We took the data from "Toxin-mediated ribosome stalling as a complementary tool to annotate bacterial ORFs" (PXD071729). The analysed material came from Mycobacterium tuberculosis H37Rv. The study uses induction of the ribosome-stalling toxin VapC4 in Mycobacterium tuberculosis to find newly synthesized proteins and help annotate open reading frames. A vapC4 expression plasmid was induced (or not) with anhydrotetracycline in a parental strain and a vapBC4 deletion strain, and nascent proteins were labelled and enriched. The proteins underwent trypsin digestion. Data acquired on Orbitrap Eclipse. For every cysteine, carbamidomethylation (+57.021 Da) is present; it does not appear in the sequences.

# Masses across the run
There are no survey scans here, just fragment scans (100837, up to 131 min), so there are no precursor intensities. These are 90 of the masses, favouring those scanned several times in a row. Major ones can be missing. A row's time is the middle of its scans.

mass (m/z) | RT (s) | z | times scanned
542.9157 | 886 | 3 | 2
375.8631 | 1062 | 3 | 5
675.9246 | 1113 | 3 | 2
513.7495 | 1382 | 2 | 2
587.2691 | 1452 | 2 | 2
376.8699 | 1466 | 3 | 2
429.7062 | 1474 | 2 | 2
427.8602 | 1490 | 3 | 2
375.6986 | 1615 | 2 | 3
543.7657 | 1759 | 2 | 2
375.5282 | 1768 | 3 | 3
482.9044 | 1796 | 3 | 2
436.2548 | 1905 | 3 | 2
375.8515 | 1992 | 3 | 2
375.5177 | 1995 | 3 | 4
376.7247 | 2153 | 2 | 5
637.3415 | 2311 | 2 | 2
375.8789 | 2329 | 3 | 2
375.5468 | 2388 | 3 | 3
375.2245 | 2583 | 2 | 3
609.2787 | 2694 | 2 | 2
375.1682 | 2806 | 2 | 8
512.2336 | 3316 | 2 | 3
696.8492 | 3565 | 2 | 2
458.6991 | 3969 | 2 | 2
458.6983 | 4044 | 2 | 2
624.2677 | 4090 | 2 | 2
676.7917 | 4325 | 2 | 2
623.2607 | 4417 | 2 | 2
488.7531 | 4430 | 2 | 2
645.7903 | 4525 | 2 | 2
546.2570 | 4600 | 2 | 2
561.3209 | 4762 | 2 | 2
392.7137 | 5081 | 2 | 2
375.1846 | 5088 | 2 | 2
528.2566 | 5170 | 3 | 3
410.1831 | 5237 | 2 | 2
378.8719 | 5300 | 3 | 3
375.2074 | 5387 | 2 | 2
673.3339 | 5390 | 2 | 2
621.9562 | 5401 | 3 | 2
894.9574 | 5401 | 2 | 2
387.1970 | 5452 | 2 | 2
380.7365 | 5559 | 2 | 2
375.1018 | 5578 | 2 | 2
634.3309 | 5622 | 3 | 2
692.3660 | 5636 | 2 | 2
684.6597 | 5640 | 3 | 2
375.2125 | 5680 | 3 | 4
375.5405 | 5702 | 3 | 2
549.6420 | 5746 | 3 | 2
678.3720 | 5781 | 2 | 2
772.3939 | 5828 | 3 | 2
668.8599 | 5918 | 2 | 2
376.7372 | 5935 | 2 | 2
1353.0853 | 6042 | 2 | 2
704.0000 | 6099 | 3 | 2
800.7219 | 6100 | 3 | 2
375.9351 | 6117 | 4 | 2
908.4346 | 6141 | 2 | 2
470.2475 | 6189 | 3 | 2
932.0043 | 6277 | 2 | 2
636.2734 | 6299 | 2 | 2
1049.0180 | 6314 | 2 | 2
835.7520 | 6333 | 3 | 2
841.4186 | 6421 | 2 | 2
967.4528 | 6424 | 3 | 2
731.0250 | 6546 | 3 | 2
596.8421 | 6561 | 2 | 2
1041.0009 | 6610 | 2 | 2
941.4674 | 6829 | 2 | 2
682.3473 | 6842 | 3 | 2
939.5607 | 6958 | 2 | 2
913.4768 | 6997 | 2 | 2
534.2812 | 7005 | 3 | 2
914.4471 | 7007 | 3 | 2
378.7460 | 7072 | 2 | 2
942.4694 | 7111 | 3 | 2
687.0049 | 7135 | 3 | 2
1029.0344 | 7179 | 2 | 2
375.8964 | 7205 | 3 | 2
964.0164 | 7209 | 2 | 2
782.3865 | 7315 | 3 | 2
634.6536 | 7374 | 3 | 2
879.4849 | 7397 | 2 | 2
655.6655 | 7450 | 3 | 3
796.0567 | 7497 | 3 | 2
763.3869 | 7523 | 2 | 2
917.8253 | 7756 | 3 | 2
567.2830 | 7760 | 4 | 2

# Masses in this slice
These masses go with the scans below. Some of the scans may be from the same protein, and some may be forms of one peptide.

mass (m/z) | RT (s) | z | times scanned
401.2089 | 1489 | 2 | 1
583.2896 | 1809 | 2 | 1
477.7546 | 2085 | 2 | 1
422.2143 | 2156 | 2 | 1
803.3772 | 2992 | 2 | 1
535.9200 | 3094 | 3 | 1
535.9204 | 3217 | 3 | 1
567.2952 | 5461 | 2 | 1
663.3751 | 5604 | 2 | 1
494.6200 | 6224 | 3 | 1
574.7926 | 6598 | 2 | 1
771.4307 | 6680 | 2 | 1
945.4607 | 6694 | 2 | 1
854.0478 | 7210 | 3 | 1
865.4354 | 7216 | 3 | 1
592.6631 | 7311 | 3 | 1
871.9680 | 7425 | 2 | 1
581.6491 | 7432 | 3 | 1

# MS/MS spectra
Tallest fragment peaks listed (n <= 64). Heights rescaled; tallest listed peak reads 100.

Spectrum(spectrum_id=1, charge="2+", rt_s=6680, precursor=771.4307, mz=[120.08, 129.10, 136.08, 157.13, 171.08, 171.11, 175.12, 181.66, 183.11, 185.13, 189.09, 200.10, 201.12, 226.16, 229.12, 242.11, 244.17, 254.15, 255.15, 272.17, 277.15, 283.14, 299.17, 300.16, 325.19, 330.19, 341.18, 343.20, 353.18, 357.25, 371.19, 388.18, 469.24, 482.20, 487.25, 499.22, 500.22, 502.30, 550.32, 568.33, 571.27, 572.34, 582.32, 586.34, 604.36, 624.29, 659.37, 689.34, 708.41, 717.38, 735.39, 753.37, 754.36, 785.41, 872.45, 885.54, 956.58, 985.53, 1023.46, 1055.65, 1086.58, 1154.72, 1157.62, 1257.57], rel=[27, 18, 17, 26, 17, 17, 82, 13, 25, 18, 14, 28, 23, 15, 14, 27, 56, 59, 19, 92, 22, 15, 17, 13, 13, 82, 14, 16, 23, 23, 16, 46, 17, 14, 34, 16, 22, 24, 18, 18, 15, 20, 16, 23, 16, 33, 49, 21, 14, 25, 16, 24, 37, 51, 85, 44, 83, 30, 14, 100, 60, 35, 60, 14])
Matched peaks:
175.12,y1
183.11,b2-H2O
201.12,b2
244.17,a3
254.15,b3-H2O
300.16,int ADI
343.20,int SAIA
502.30,y4
785.41,y7
872.45,y8
985.53,y9
1086.58,y10
1157.62,y11
Proposed peptide: LSAIATISPADIVDR
Confidence: confident

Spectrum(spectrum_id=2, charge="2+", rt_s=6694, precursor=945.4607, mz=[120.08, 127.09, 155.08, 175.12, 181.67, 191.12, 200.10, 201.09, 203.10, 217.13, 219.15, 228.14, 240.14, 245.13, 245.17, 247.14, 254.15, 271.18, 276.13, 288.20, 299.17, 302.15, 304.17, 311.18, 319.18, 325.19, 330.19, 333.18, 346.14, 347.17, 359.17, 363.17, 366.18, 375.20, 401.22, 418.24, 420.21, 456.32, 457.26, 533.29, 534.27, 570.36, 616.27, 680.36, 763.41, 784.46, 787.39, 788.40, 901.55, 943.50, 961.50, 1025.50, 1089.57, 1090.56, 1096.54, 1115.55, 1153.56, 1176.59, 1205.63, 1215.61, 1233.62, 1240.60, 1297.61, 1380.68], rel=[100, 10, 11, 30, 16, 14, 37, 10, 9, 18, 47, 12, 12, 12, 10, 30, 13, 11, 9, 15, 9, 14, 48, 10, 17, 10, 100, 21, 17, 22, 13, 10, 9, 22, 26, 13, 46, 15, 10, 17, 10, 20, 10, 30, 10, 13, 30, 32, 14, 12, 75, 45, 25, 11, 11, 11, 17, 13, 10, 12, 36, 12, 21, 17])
Matched peaks:
120.08,Imm-F
200.10,int GAA
219.15,a2
228.14,int VGA
247.14,b2
276.13,int AFG
299.17,int VGAA
304.17,b3
333.18,y3
346.14,int PTM[+15.9949]
347.17,int GAAF
363.17,int AFGS
375.20,b4
420.21,y4
533.29,y5
680.36,y6
763.41,y7-CH4SO
961.50,y9-CH4SO
1025.50,y9
1089.57,y11-CH4SO
1096.54,y10
1153.56,y11
1176.59,y12-CH4SO
1233.62,y13-CH4SO
1240.60,y12
1297.61,y13
1380.68,y14-CH4SO
Proposed peptide: FVGAAFGSGAPTM[+15.9949]FLSGEK
Confidence: confident

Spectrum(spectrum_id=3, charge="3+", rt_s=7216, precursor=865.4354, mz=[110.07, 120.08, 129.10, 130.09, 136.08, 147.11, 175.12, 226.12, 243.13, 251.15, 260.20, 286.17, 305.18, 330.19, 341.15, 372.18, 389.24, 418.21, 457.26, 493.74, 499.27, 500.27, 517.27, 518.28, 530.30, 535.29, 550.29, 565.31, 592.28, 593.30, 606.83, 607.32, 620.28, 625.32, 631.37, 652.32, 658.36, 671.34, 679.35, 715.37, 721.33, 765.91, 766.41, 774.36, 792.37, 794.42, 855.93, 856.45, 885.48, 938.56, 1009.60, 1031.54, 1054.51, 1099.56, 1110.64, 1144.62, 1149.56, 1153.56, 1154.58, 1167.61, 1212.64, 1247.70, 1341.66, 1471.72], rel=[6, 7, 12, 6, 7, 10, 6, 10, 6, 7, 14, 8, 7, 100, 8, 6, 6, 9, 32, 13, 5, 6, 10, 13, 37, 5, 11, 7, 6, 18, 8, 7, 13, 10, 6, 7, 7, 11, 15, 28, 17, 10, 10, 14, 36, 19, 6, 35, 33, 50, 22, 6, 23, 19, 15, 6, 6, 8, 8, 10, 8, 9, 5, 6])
Matched peaks:
110.07,Imm-H
129.10,y1-H2O
130.09,y1-NH3
147.11,y1
226.12,int GAP
251.15,b2
305.18,y3
530.30,y5
565.31,a5
593.30,b5
658.36,y7
715.37,y8
885.48,y10
1054.51,b9
1099.56,y24-H2O(2+)
1153.56,b10
Proposed peptide: HLQDVW[+3.9949]GVDVSGAGGNIGIGGAPQTGK
Confidence: doubtful

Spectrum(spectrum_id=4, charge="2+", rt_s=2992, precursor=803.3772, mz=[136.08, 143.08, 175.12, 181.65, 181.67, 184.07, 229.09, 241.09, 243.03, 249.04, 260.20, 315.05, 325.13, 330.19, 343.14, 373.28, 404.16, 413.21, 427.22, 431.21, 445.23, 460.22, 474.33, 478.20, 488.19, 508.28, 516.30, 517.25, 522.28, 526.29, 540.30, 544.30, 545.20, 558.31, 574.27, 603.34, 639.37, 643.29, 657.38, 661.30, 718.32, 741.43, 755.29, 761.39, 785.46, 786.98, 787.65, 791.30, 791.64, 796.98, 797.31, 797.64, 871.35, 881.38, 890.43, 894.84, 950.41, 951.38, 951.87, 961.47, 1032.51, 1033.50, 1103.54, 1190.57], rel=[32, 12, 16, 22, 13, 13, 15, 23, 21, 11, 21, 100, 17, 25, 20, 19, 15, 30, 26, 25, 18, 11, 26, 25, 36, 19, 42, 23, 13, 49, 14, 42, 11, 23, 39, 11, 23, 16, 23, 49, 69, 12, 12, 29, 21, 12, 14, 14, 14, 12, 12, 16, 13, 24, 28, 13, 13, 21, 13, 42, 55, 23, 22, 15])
Matched peaks:
143.08,b2
175.12,y1
761.39,y8
890.43,y9
961.47,y10
1032.51,y11
1103.54,y12
1190.57,y13
Proposed peptide: AAASDSAAAESAAQASAR
Confidence: fairly confident

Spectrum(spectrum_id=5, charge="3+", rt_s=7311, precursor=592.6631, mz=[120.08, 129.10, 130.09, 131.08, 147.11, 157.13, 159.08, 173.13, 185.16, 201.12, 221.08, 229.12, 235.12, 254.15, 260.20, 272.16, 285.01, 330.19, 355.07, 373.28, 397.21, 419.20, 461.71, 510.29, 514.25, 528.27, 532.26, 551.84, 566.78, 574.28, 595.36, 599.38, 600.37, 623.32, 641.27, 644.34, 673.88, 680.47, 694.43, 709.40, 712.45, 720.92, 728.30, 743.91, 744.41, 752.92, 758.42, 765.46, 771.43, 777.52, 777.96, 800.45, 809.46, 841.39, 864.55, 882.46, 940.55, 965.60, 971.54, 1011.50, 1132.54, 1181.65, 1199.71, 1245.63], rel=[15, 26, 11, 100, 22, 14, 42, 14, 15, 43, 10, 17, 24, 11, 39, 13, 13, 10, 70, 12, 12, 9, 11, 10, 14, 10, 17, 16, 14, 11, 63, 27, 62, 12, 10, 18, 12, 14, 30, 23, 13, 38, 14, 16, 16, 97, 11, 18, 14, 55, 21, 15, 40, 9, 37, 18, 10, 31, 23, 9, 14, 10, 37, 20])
Matched peaks:
129.10,y1-H2O
130.09,y1-NH3
131.08,a2
147.11,y1
159.08,b2
173.13,int LS-CO
201.12,int LS
235.12,int PH
254.15,b3-H2O
260.20,y2
272.16,b3
373.28,y3
419.20,int LSAM[+15.9949]
551.84,y10(2+)
600.37,y11(2+)
673.88,y12(2+)
680.47,y6
709.40,y13(2+)
720.92,y14-CH4SO(2+)
743.91,y14-H2O(2+)
744.41,y14-H2O(2+) M+1
752.92,y14(2+)
800.45,y15-H2O(2+)
809.46,y15(2+)
864.55,y8
965.60,y9
1199.71,y11
Proposed peptide: SALSAM[+15.9949]PHTSPPPLILK
Confidence: confident

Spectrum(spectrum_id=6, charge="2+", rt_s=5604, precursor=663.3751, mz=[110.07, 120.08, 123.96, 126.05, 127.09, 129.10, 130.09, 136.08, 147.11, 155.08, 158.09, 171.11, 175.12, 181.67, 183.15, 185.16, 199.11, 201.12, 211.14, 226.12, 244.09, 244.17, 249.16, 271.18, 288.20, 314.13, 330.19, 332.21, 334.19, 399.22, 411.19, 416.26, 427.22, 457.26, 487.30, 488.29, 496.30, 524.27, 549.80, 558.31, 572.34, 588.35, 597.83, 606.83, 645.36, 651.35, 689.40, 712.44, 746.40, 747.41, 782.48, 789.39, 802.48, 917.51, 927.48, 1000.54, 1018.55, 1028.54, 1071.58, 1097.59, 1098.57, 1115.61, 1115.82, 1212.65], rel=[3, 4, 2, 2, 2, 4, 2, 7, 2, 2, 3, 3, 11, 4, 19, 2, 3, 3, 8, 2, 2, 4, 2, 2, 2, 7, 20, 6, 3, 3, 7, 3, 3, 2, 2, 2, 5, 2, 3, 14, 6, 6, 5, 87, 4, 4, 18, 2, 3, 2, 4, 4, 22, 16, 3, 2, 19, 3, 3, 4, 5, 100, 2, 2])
Matched peaks:
158.09,y1-NH3
171.11,int PT-CO
175.12,y1
183.15,a2
199.11,int PT
211.14,b2
271.18,y2-NH3
288.20,y2
314.13,int PTD
411.19,int PPTD
416.26,y3
427.22,int PTDL
487.30,y4
524.27,b5
558.31,y10(2+)
588.35,y5
597.83,y11-H2O(2+)
606.83,y11(2+)
689.40,y6
802.48,y7
917.51,y8
1000.54,y9-H2O
1018.55,y9
1097.59,y10-H2O
1098.57,y10-NH3
1115.61,y10
1212.65,y11
Proposed peptide: LPPTDLTTAQLR
Confidence: confident

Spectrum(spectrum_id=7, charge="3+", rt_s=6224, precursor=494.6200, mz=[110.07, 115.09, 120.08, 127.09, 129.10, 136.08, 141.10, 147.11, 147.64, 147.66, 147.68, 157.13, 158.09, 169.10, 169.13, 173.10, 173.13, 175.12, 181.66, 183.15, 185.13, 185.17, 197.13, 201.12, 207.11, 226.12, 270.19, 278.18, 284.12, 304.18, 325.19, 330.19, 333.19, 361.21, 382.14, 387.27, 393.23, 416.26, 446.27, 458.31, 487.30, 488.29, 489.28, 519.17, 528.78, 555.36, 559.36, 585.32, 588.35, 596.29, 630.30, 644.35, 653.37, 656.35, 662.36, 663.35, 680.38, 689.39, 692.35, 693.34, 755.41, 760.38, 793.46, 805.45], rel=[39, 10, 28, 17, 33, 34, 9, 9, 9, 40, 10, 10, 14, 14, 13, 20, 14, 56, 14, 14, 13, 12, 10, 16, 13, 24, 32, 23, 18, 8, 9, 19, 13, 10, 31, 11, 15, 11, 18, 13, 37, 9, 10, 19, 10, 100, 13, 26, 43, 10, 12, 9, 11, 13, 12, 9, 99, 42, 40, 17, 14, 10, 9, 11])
Against scan 6, the neutral mass is about 156.10 Da heavier. The peaks in common include scan 6's y1, y3, y4, y5 and y6. Moved by the same mass: scan 6's b5 to 680.38 (b6 here).
Matched peaks:
127.09,b2-NH3(2+)
158.09,y1-NH3
175.12,y1
270.19,b2
393.23,y7-NH3(2+)
416.26,y3
487.30,y4
588.35,y5
662.36,b6-H2O
663.35,b6-NH3
680.38,b6
689.39,y6
793.46,b7
Proposed peptide: RLPPTDLTTAQLR
Confidence: confident

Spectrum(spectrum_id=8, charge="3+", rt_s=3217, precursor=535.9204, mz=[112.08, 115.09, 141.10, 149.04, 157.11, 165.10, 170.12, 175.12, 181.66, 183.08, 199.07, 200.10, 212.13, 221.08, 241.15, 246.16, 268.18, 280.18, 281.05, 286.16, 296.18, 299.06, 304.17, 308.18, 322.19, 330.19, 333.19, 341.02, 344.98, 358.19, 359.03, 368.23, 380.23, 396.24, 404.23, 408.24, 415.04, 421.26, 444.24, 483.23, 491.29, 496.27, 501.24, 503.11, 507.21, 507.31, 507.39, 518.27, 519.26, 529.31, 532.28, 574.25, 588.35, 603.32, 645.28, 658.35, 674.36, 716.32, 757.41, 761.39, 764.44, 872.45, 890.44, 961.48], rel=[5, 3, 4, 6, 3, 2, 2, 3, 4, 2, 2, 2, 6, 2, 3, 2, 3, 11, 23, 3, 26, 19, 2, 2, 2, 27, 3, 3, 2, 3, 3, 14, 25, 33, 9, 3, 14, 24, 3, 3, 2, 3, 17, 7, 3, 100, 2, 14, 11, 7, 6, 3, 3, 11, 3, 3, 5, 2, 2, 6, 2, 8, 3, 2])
Same neutral mass as scan 4, in a different charge state, but 4 min later. The peaks in common include scan 4's y1, y8, y9 and y10.
Matched peaks:
115.09,a2
157.11,y1-H2O
175.12,y1
246.16,y2
333.19,y3
404.23,y4
532.28,y5
574.25,b7
603.32,y6
645.28,b8
674.36,y7
716.32,b9
761.39,y8
890.44,y9
961.48,y10
Proposed peptide: AAASDSAAAESAAQASAR
Confidence: fairly confident

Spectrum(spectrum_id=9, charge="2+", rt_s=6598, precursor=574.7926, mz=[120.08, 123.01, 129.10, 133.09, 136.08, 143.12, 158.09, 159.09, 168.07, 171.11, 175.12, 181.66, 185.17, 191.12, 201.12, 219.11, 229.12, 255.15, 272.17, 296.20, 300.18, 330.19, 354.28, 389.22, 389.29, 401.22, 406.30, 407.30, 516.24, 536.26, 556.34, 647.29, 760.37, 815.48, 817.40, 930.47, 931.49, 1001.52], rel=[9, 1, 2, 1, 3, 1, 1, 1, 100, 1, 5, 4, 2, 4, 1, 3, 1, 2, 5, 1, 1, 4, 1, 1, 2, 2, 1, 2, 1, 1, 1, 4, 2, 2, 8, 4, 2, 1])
Matched peaks:
120.08,Imm-F
158.09,y1-NH3
175.12,y1
191.12,a2
219.11,b2
255.15,y2-NH3
272.17,y2
389.22,b4
401.22,y3
516.24,y4
647.29,y5
760.37,y6
817.40,y7
930.47,y8
1001.52,y9
Proposed peptide: FALGIMDEPR
Confidence: confident

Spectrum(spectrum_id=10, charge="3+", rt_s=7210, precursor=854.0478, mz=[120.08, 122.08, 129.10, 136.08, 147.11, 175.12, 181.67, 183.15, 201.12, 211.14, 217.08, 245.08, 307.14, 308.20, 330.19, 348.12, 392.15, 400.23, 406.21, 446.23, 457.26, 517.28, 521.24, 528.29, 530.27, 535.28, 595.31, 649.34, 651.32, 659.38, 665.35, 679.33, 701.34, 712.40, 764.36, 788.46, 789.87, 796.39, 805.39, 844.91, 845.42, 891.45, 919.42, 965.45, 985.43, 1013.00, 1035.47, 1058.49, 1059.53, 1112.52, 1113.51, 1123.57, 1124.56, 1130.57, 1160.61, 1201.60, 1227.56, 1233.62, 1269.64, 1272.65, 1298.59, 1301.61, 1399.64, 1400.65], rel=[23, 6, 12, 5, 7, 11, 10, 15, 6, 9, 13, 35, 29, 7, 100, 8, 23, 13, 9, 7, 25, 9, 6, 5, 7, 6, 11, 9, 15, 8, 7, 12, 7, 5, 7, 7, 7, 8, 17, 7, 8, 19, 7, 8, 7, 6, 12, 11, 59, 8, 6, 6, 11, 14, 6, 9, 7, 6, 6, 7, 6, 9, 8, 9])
Matched peaks:
120.08,Imm-F
175.12,y1
217.08,a2
245.08,b2
348.12,int TMD
392.15,b3
400.23,y4
446.23,y8(2+)
528.29,y5
530.27,y10(2+)
665.35,y6
796.39,y16(2+)
891.45,y8
919.42,y18(2+)
1035.47,y20(2+)
1059.53,y10
1130.57,y11
1201.60,y12
1272.65,y13
Proposed peptide: DEFVTMDMGFDAAAPAPEHQPGAR
Confidence: confident

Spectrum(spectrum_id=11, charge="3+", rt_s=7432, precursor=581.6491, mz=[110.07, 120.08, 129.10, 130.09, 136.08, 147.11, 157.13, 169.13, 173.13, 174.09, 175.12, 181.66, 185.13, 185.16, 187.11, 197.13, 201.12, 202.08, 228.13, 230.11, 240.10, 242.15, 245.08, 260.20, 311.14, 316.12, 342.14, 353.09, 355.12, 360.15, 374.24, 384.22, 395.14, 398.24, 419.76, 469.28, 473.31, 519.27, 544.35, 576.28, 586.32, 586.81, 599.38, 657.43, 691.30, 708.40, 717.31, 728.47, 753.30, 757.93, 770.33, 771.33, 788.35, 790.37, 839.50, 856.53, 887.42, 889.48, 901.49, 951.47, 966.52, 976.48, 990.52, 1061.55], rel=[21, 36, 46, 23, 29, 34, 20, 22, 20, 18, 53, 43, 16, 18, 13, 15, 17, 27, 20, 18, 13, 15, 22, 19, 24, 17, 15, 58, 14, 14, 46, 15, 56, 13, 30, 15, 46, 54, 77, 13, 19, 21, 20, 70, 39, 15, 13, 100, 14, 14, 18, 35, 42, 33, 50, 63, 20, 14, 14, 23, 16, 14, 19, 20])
Matched peaks:
129.10,y1-H2O
130.09,y1-NH3
147.11,y1
157.13,int AL-CO
173.13,int SL-CO
174.09,a2
185.13,int AL
201.12,int SL
202.08,b2
228.13,int VQ
245.08,int DE
260.20,y2
316.12,int DEA
342.14,b4-H2O
360.15,b4
374.24,y3
384.22,int QALA
398.24,int LAVN
473.31,y4
544.35,y5
657.43,y6
717.31,b7
728.47,y7
770.33,b8-H2O
788.35,b8
839.50,y8-NH3
856.53,y8
Proposed peptide: NSASLDEAVQALAVNLK
Confidence: confident

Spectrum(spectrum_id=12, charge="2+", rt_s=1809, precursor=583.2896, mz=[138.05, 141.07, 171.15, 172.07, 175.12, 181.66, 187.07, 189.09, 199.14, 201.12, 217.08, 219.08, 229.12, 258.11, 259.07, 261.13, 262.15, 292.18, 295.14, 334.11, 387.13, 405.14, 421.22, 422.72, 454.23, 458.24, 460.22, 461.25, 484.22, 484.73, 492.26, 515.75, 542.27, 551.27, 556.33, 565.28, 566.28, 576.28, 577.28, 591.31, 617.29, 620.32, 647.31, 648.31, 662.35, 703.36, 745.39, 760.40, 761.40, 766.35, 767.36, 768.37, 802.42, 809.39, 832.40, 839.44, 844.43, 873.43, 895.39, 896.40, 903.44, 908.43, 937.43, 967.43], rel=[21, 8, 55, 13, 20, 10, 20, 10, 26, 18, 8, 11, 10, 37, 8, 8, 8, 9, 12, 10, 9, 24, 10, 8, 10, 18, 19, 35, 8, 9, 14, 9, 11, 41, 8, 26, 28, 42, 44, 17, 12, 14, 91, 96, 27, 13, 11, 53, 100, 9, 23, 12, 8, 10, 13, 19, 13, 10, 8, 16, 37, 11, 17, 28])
Matched peaks:
171.15,a2
175.12,y1
199.14,b2
421.22,y3
484.22,y8(2+)
484.73,y8(2+) M+1
492.26,y4
556.33,y5-CH4SO
620.32,y5
703.36,y6-CH4SO
767.36,y6
832.40,y7-CH4SO
844.43,b8
896.40,y7
903.44,y8-CH4SO
967.43,y8
Proposed peptide: VVAEM[+15.9949]QAVM[+15.9949]R
Confidence: confident

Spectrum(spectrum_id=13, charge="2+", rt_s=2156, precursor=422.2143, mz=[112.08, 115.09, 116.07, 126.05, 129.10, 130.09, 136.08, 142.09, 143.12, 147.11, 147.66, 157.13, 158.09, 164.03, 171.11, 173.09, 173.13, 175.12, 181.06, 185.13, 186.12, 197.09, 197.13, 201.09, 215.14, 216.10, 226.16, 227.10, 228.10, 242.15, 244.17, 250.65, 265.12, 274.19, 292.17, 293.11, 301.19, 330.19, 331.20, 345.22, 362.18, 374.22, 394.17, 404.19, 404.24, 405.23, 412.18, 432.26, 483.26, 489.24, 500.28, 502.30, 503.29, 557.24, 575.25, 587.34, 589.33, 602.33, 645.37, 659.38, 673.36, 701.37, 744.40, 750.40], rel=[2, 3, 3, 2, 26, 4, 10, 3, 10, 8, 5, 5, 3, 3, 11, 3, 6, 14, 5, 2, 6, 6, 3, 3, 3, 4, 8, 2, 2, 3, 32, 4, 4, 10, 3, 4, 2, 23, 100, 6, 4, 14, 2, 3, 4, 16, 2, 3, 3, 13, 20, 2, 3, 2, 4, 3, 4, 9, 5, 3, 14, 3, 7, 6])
Matched peaks:
116.07,a1
158.09,y1-NH3
175.12,y1
197.09,b2-H2O
250.65,y4(2+)
274.19,y2
483.26,y4-NH3
500.28,y4
Proposed peptide: [+42.0106]-TAEPEVR
Confidence: fairly confident

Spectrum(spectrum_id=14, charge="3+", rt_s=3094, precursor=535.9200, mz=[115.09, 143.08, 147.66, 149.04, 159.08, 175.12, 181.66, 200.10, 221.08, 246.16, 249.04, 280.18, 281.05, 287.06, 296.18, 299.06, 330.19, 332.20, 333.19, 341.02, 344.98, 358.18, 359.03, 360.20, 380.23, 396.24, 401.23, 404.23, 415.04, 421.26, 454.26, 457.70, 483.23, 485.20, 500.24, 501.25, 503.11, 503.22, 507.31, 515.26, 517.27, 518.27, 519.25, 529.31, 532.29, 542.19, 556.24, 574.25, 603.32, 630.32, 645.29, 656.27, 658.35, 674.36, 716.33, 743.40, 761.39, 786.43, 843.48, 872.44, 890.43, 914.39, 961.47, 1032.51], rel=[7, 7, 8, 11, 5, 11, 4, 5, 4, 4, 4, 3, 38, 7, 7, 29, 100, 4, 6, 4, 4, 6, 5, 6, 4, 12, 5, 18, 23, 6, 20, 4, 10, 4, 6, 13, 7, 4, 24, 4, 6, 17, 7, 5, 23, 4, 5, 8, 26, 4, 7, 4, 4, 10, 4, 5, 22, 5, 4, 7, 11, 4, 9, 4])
Same precursor as scan 8, but 2 min earlier. Shared peaks include scan 8's y3, y4, y5, y6, y7, y8, y9 and y10.
Matched peaks:
115.09,a2
143.08,b2
175.12,y1
246.16,y2
333.19,y3
404.23,y4
485.20,b6-H2O
503.22,b6
515.26,y5-NH3
532.29,y5
556.24,b7-H2O
574.25,b7
603.32,y6
645.29,b8
674.36,y7
716.33,b9
761.39,y8
872.44,y9-H2O
890.43,y9
914.39,b11-H2O
961.47,y10
1032.51,y11
Proposed peptide: AAASDSAAAESAAQASAR
Confidence: confident

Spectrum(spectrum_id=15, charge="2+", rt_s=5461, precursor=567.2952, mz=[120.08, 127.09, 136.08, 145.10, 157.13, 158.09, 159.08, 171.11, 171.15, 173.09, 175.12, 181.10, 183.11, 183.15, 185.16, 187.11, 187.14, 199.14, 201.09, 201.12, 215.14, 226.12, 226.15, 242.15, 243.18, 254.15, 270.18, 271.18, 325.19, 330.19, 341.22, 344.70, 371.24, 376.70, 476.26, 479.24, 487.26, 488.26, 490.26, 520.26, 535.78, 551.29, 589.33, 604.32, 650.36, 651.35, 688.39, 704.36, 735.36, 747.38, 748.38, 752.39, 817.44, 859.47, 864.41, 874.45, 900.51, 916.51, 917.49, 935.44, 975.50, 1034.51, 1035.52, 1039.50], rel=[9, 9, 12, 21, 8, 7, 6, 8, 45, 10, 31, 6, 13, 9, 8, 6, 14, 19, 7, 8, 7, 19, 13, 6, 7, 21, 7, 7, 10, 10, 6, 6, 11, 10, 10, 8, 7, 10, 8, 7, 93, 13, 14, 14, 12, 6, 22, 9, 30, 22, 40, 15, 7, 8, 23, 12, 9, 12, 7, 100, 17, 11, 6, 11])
Compared with scan 12, the neutral mass is about 31.99 Da lighter. The peaks in common include scan 12's b2 and y1. Shifted by that mass: that scan's y6 to 735.36, y7 to 864.41, y8 to 935.44.
Matched peaks:
158.09,y1-NH3
171.15,a2
175.12,y1
199.14,b2
270.18,b3
476.26,y4
604.32,y5
735.36,y6
864.41,y7
935.44,y8
1034.51,y9
Proposed peptide: VVAEMQAVMR
Confidence: confident

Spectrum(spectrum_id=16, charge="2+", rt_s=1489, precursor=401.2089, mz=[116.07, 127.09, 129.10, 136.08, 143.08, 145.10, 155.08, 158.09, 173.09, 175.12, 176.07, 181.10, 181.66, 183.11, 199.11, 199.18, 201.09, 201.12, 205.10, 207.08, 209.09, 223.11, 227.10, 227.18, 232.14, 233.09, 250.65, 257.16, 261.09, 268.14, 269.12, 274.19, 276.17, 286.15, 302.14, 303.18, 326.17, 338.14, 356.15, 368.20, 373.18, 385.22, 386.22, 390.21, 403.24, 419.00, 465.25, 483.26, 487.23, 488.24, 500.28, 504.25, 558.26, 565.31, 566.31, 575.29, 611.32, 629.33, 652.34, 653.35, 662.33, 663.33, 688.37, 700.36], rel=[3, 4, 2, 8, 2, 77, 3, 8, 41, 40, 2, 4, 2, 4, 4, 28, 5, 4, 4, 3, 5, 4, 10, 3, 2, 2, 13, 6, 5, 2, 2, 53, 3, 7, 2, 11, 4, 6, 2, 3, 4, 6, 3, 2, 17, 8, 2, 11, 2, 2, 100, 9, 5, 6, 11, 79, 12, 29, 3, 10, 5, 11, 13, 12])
Relative to scan 13, this peptide measures about 42.01 Da lighter. Recurring here: that scan's y1, y2, y4 and y4(2+).
Matched peaks:
145.10,a2
155.08,b2-H2O
158.09,y1-NH3
173.09,b2
175.12,y1
199.11,int EP-CO
201.09,int AE
209.09,int EP-H2O
227.10,int EP
250.65,y4(2+)
257.16,y2-NH3
274.19,y2
302.14,b3
326.17,int PEV
385.22,y3-H2O
483.26,y4-NH3
500.28,y4
611.32,y5-H2O
629.33,y5
700.36,y6
Proposed peptide: TAEPEVR
Confidence: confident

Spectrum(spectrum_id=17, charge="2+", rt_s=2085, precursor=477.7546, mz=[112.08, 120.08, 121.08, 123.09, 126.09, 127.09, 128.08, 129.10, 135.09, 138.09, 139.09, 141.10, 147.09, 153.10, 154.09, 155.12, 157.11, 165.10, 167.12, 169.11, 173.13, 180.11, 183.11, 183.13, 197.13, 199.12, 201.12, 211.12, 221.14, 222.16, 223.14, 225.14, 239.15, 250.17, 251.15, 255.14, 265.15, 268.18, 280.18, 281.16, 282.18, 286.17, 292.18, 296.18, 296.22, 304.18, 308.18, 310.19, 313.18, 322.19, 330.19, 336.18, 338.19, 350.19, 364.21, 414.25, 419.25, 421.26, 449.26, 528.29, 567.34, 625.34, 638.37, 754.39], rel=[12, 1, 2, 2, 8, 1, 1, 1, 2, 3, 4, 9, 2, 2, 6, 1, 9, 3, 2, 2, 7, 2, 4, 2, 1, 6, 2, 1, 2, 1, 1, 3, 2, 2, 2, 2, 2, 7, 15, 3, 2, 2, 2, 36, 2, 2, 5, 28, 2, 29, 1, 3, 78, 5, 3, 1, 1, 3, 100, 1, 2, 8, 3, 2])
Matched peaks:
157.11,y1-H2O
173.13,a2
183.11,b2-H2O
201.12,b2
255.14,y2-NH3
313.18,y6(2+)
414.25,y4
528.29,y5
625.34,y6
754.39,y7
Proposed peptide: SLEPNAAPR
Confidence: fairly confident

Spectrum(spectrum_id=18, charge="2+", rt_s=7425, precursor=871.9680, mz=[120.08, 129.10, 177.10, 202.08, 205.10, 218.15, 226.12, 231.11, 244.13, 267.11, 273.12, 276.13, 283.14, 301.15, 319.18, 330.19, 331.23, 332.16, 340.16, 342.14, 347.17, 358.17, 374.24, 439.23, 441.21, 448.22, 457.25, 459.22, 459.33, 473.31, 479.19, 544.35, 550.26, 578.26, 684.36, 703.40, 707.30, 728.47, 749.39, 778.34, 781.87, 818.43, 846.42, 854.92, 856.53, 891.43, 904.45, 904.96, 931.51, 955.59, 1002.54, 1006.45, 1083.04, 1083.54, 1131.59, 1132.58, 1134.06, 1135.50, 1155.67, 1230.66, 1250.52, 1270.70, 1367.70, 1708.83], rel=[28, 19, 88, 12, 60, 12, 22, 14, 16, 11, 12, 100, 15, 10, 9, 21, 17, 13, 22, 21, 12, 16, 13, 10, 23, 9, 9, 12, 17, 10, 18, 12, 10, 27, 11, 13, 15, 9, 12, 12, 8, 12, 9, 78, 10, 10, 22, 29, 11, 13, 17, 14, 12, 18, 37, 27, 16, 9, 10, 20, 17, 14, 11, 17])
The same neutral mass as scan 11, in a different charge state and at about the same time. The peaks in common include that scan's b2, y3, y4, y5, y7 and y8.
Matched peaks:
129.10,y1-H2O
202.08,b2
273.12,b3
342.14,b4-H2O
374.24,y3
473.31,y4
544.35,y5
728.47,y7
856.53,y8
955.59,y9
1155.67,y11
1270.70,y12
Proposed peptide: NSASLDEAVQALAVNLK
Confidence: fairly confident
Likely interfering peptide: GFAATGGGSVVPDEHVEALDEDKLAK [z=3] - b2 205.10, y2 218.15, b3 276.13, y3 331.23, b4 347.17, b5 448.22, y4 459.33, y6 703.40, y7 818.43, b11 904.45, y8 931.51, y9 1002.54, y10 1131.59, y11 1230.66, y15 1708.83

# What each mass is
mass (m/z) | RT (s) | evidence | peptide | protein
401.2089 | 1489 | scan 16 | TAEPEVR | eccCb1
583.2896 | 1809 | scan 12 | VVAEM[+15.9949]QAVM[+15.9949]R | eccCb1
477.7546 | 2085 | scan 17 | SLEPNAAPR | Conserved protein (O05436)
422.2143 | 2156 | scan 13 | [+42.0106]-TAEPEVR | eccCb1
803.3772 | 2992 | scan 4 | AAASDSAAAESAAQASAR | PPE20
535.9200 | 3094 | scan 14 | AAASDSAAAESAAQASAR | PPE20
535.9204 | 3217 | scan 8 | AAASDSAAAESAAQASAR | PPE20
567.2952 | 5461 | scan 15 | VVAEMQAVMR | eccCb1
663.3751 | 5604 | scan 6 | LPPTDLTTAQLR | eccCb1
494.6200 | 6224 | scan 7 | RLPPTDLTTAQLR | eccCb1
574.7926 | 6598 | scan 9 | FALGIMDEPR | eccCb1
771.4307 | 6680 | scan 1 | LSAIATISPADIVDR | Conserved protein (O05436)
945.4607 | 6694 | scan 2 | FVGAAFGSGAPTM[+15.9949]FLSGEK | eccCb1
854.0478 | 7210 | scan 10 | DEFVTMDMGFDAAAPAPEHQPGAR | PPE20
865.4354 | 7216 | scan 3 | HLQDVW[+3.9949]GVDVSGAGGNIGIGGAPQTGK (only a guess) | eccCb1, if the peptide is right
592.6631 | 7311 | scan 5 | SALSAM[+15.9949]PHTSPPPLILK | PPE20
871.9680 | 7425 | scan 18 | NSASLDEAVQALAVNLK | eccCb1
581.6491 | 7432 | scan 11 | NSASLDEAVQALAVNLK | eccCb1

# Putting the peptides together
- Scans 1 and 17: 2 peptides of Conserved protein (Rv3909, O05436). These scans cover residues 354-368 and 490-498 of its 802 residues.
- Scans 2, 6, 7, 9, 11, 12, 13, 15, 16 and 18: 7 peptides of ESX-1 secretion system protein EccCb1 (eccCb1, P9WNB1). These scans cover residues 2-8, 53-62, 146-155, 431-447, 449-461 and 525-543 of its 591 residues. Scan 3 may belong here too.
- Scans 4, 5, 8, 10 and 14: 3 peptides of Uncharacterized PPE family protein PPE20 (PPE20, P9WI23). These scans cover residues 162-178, 421-438 and 458-481 of its 539 residues.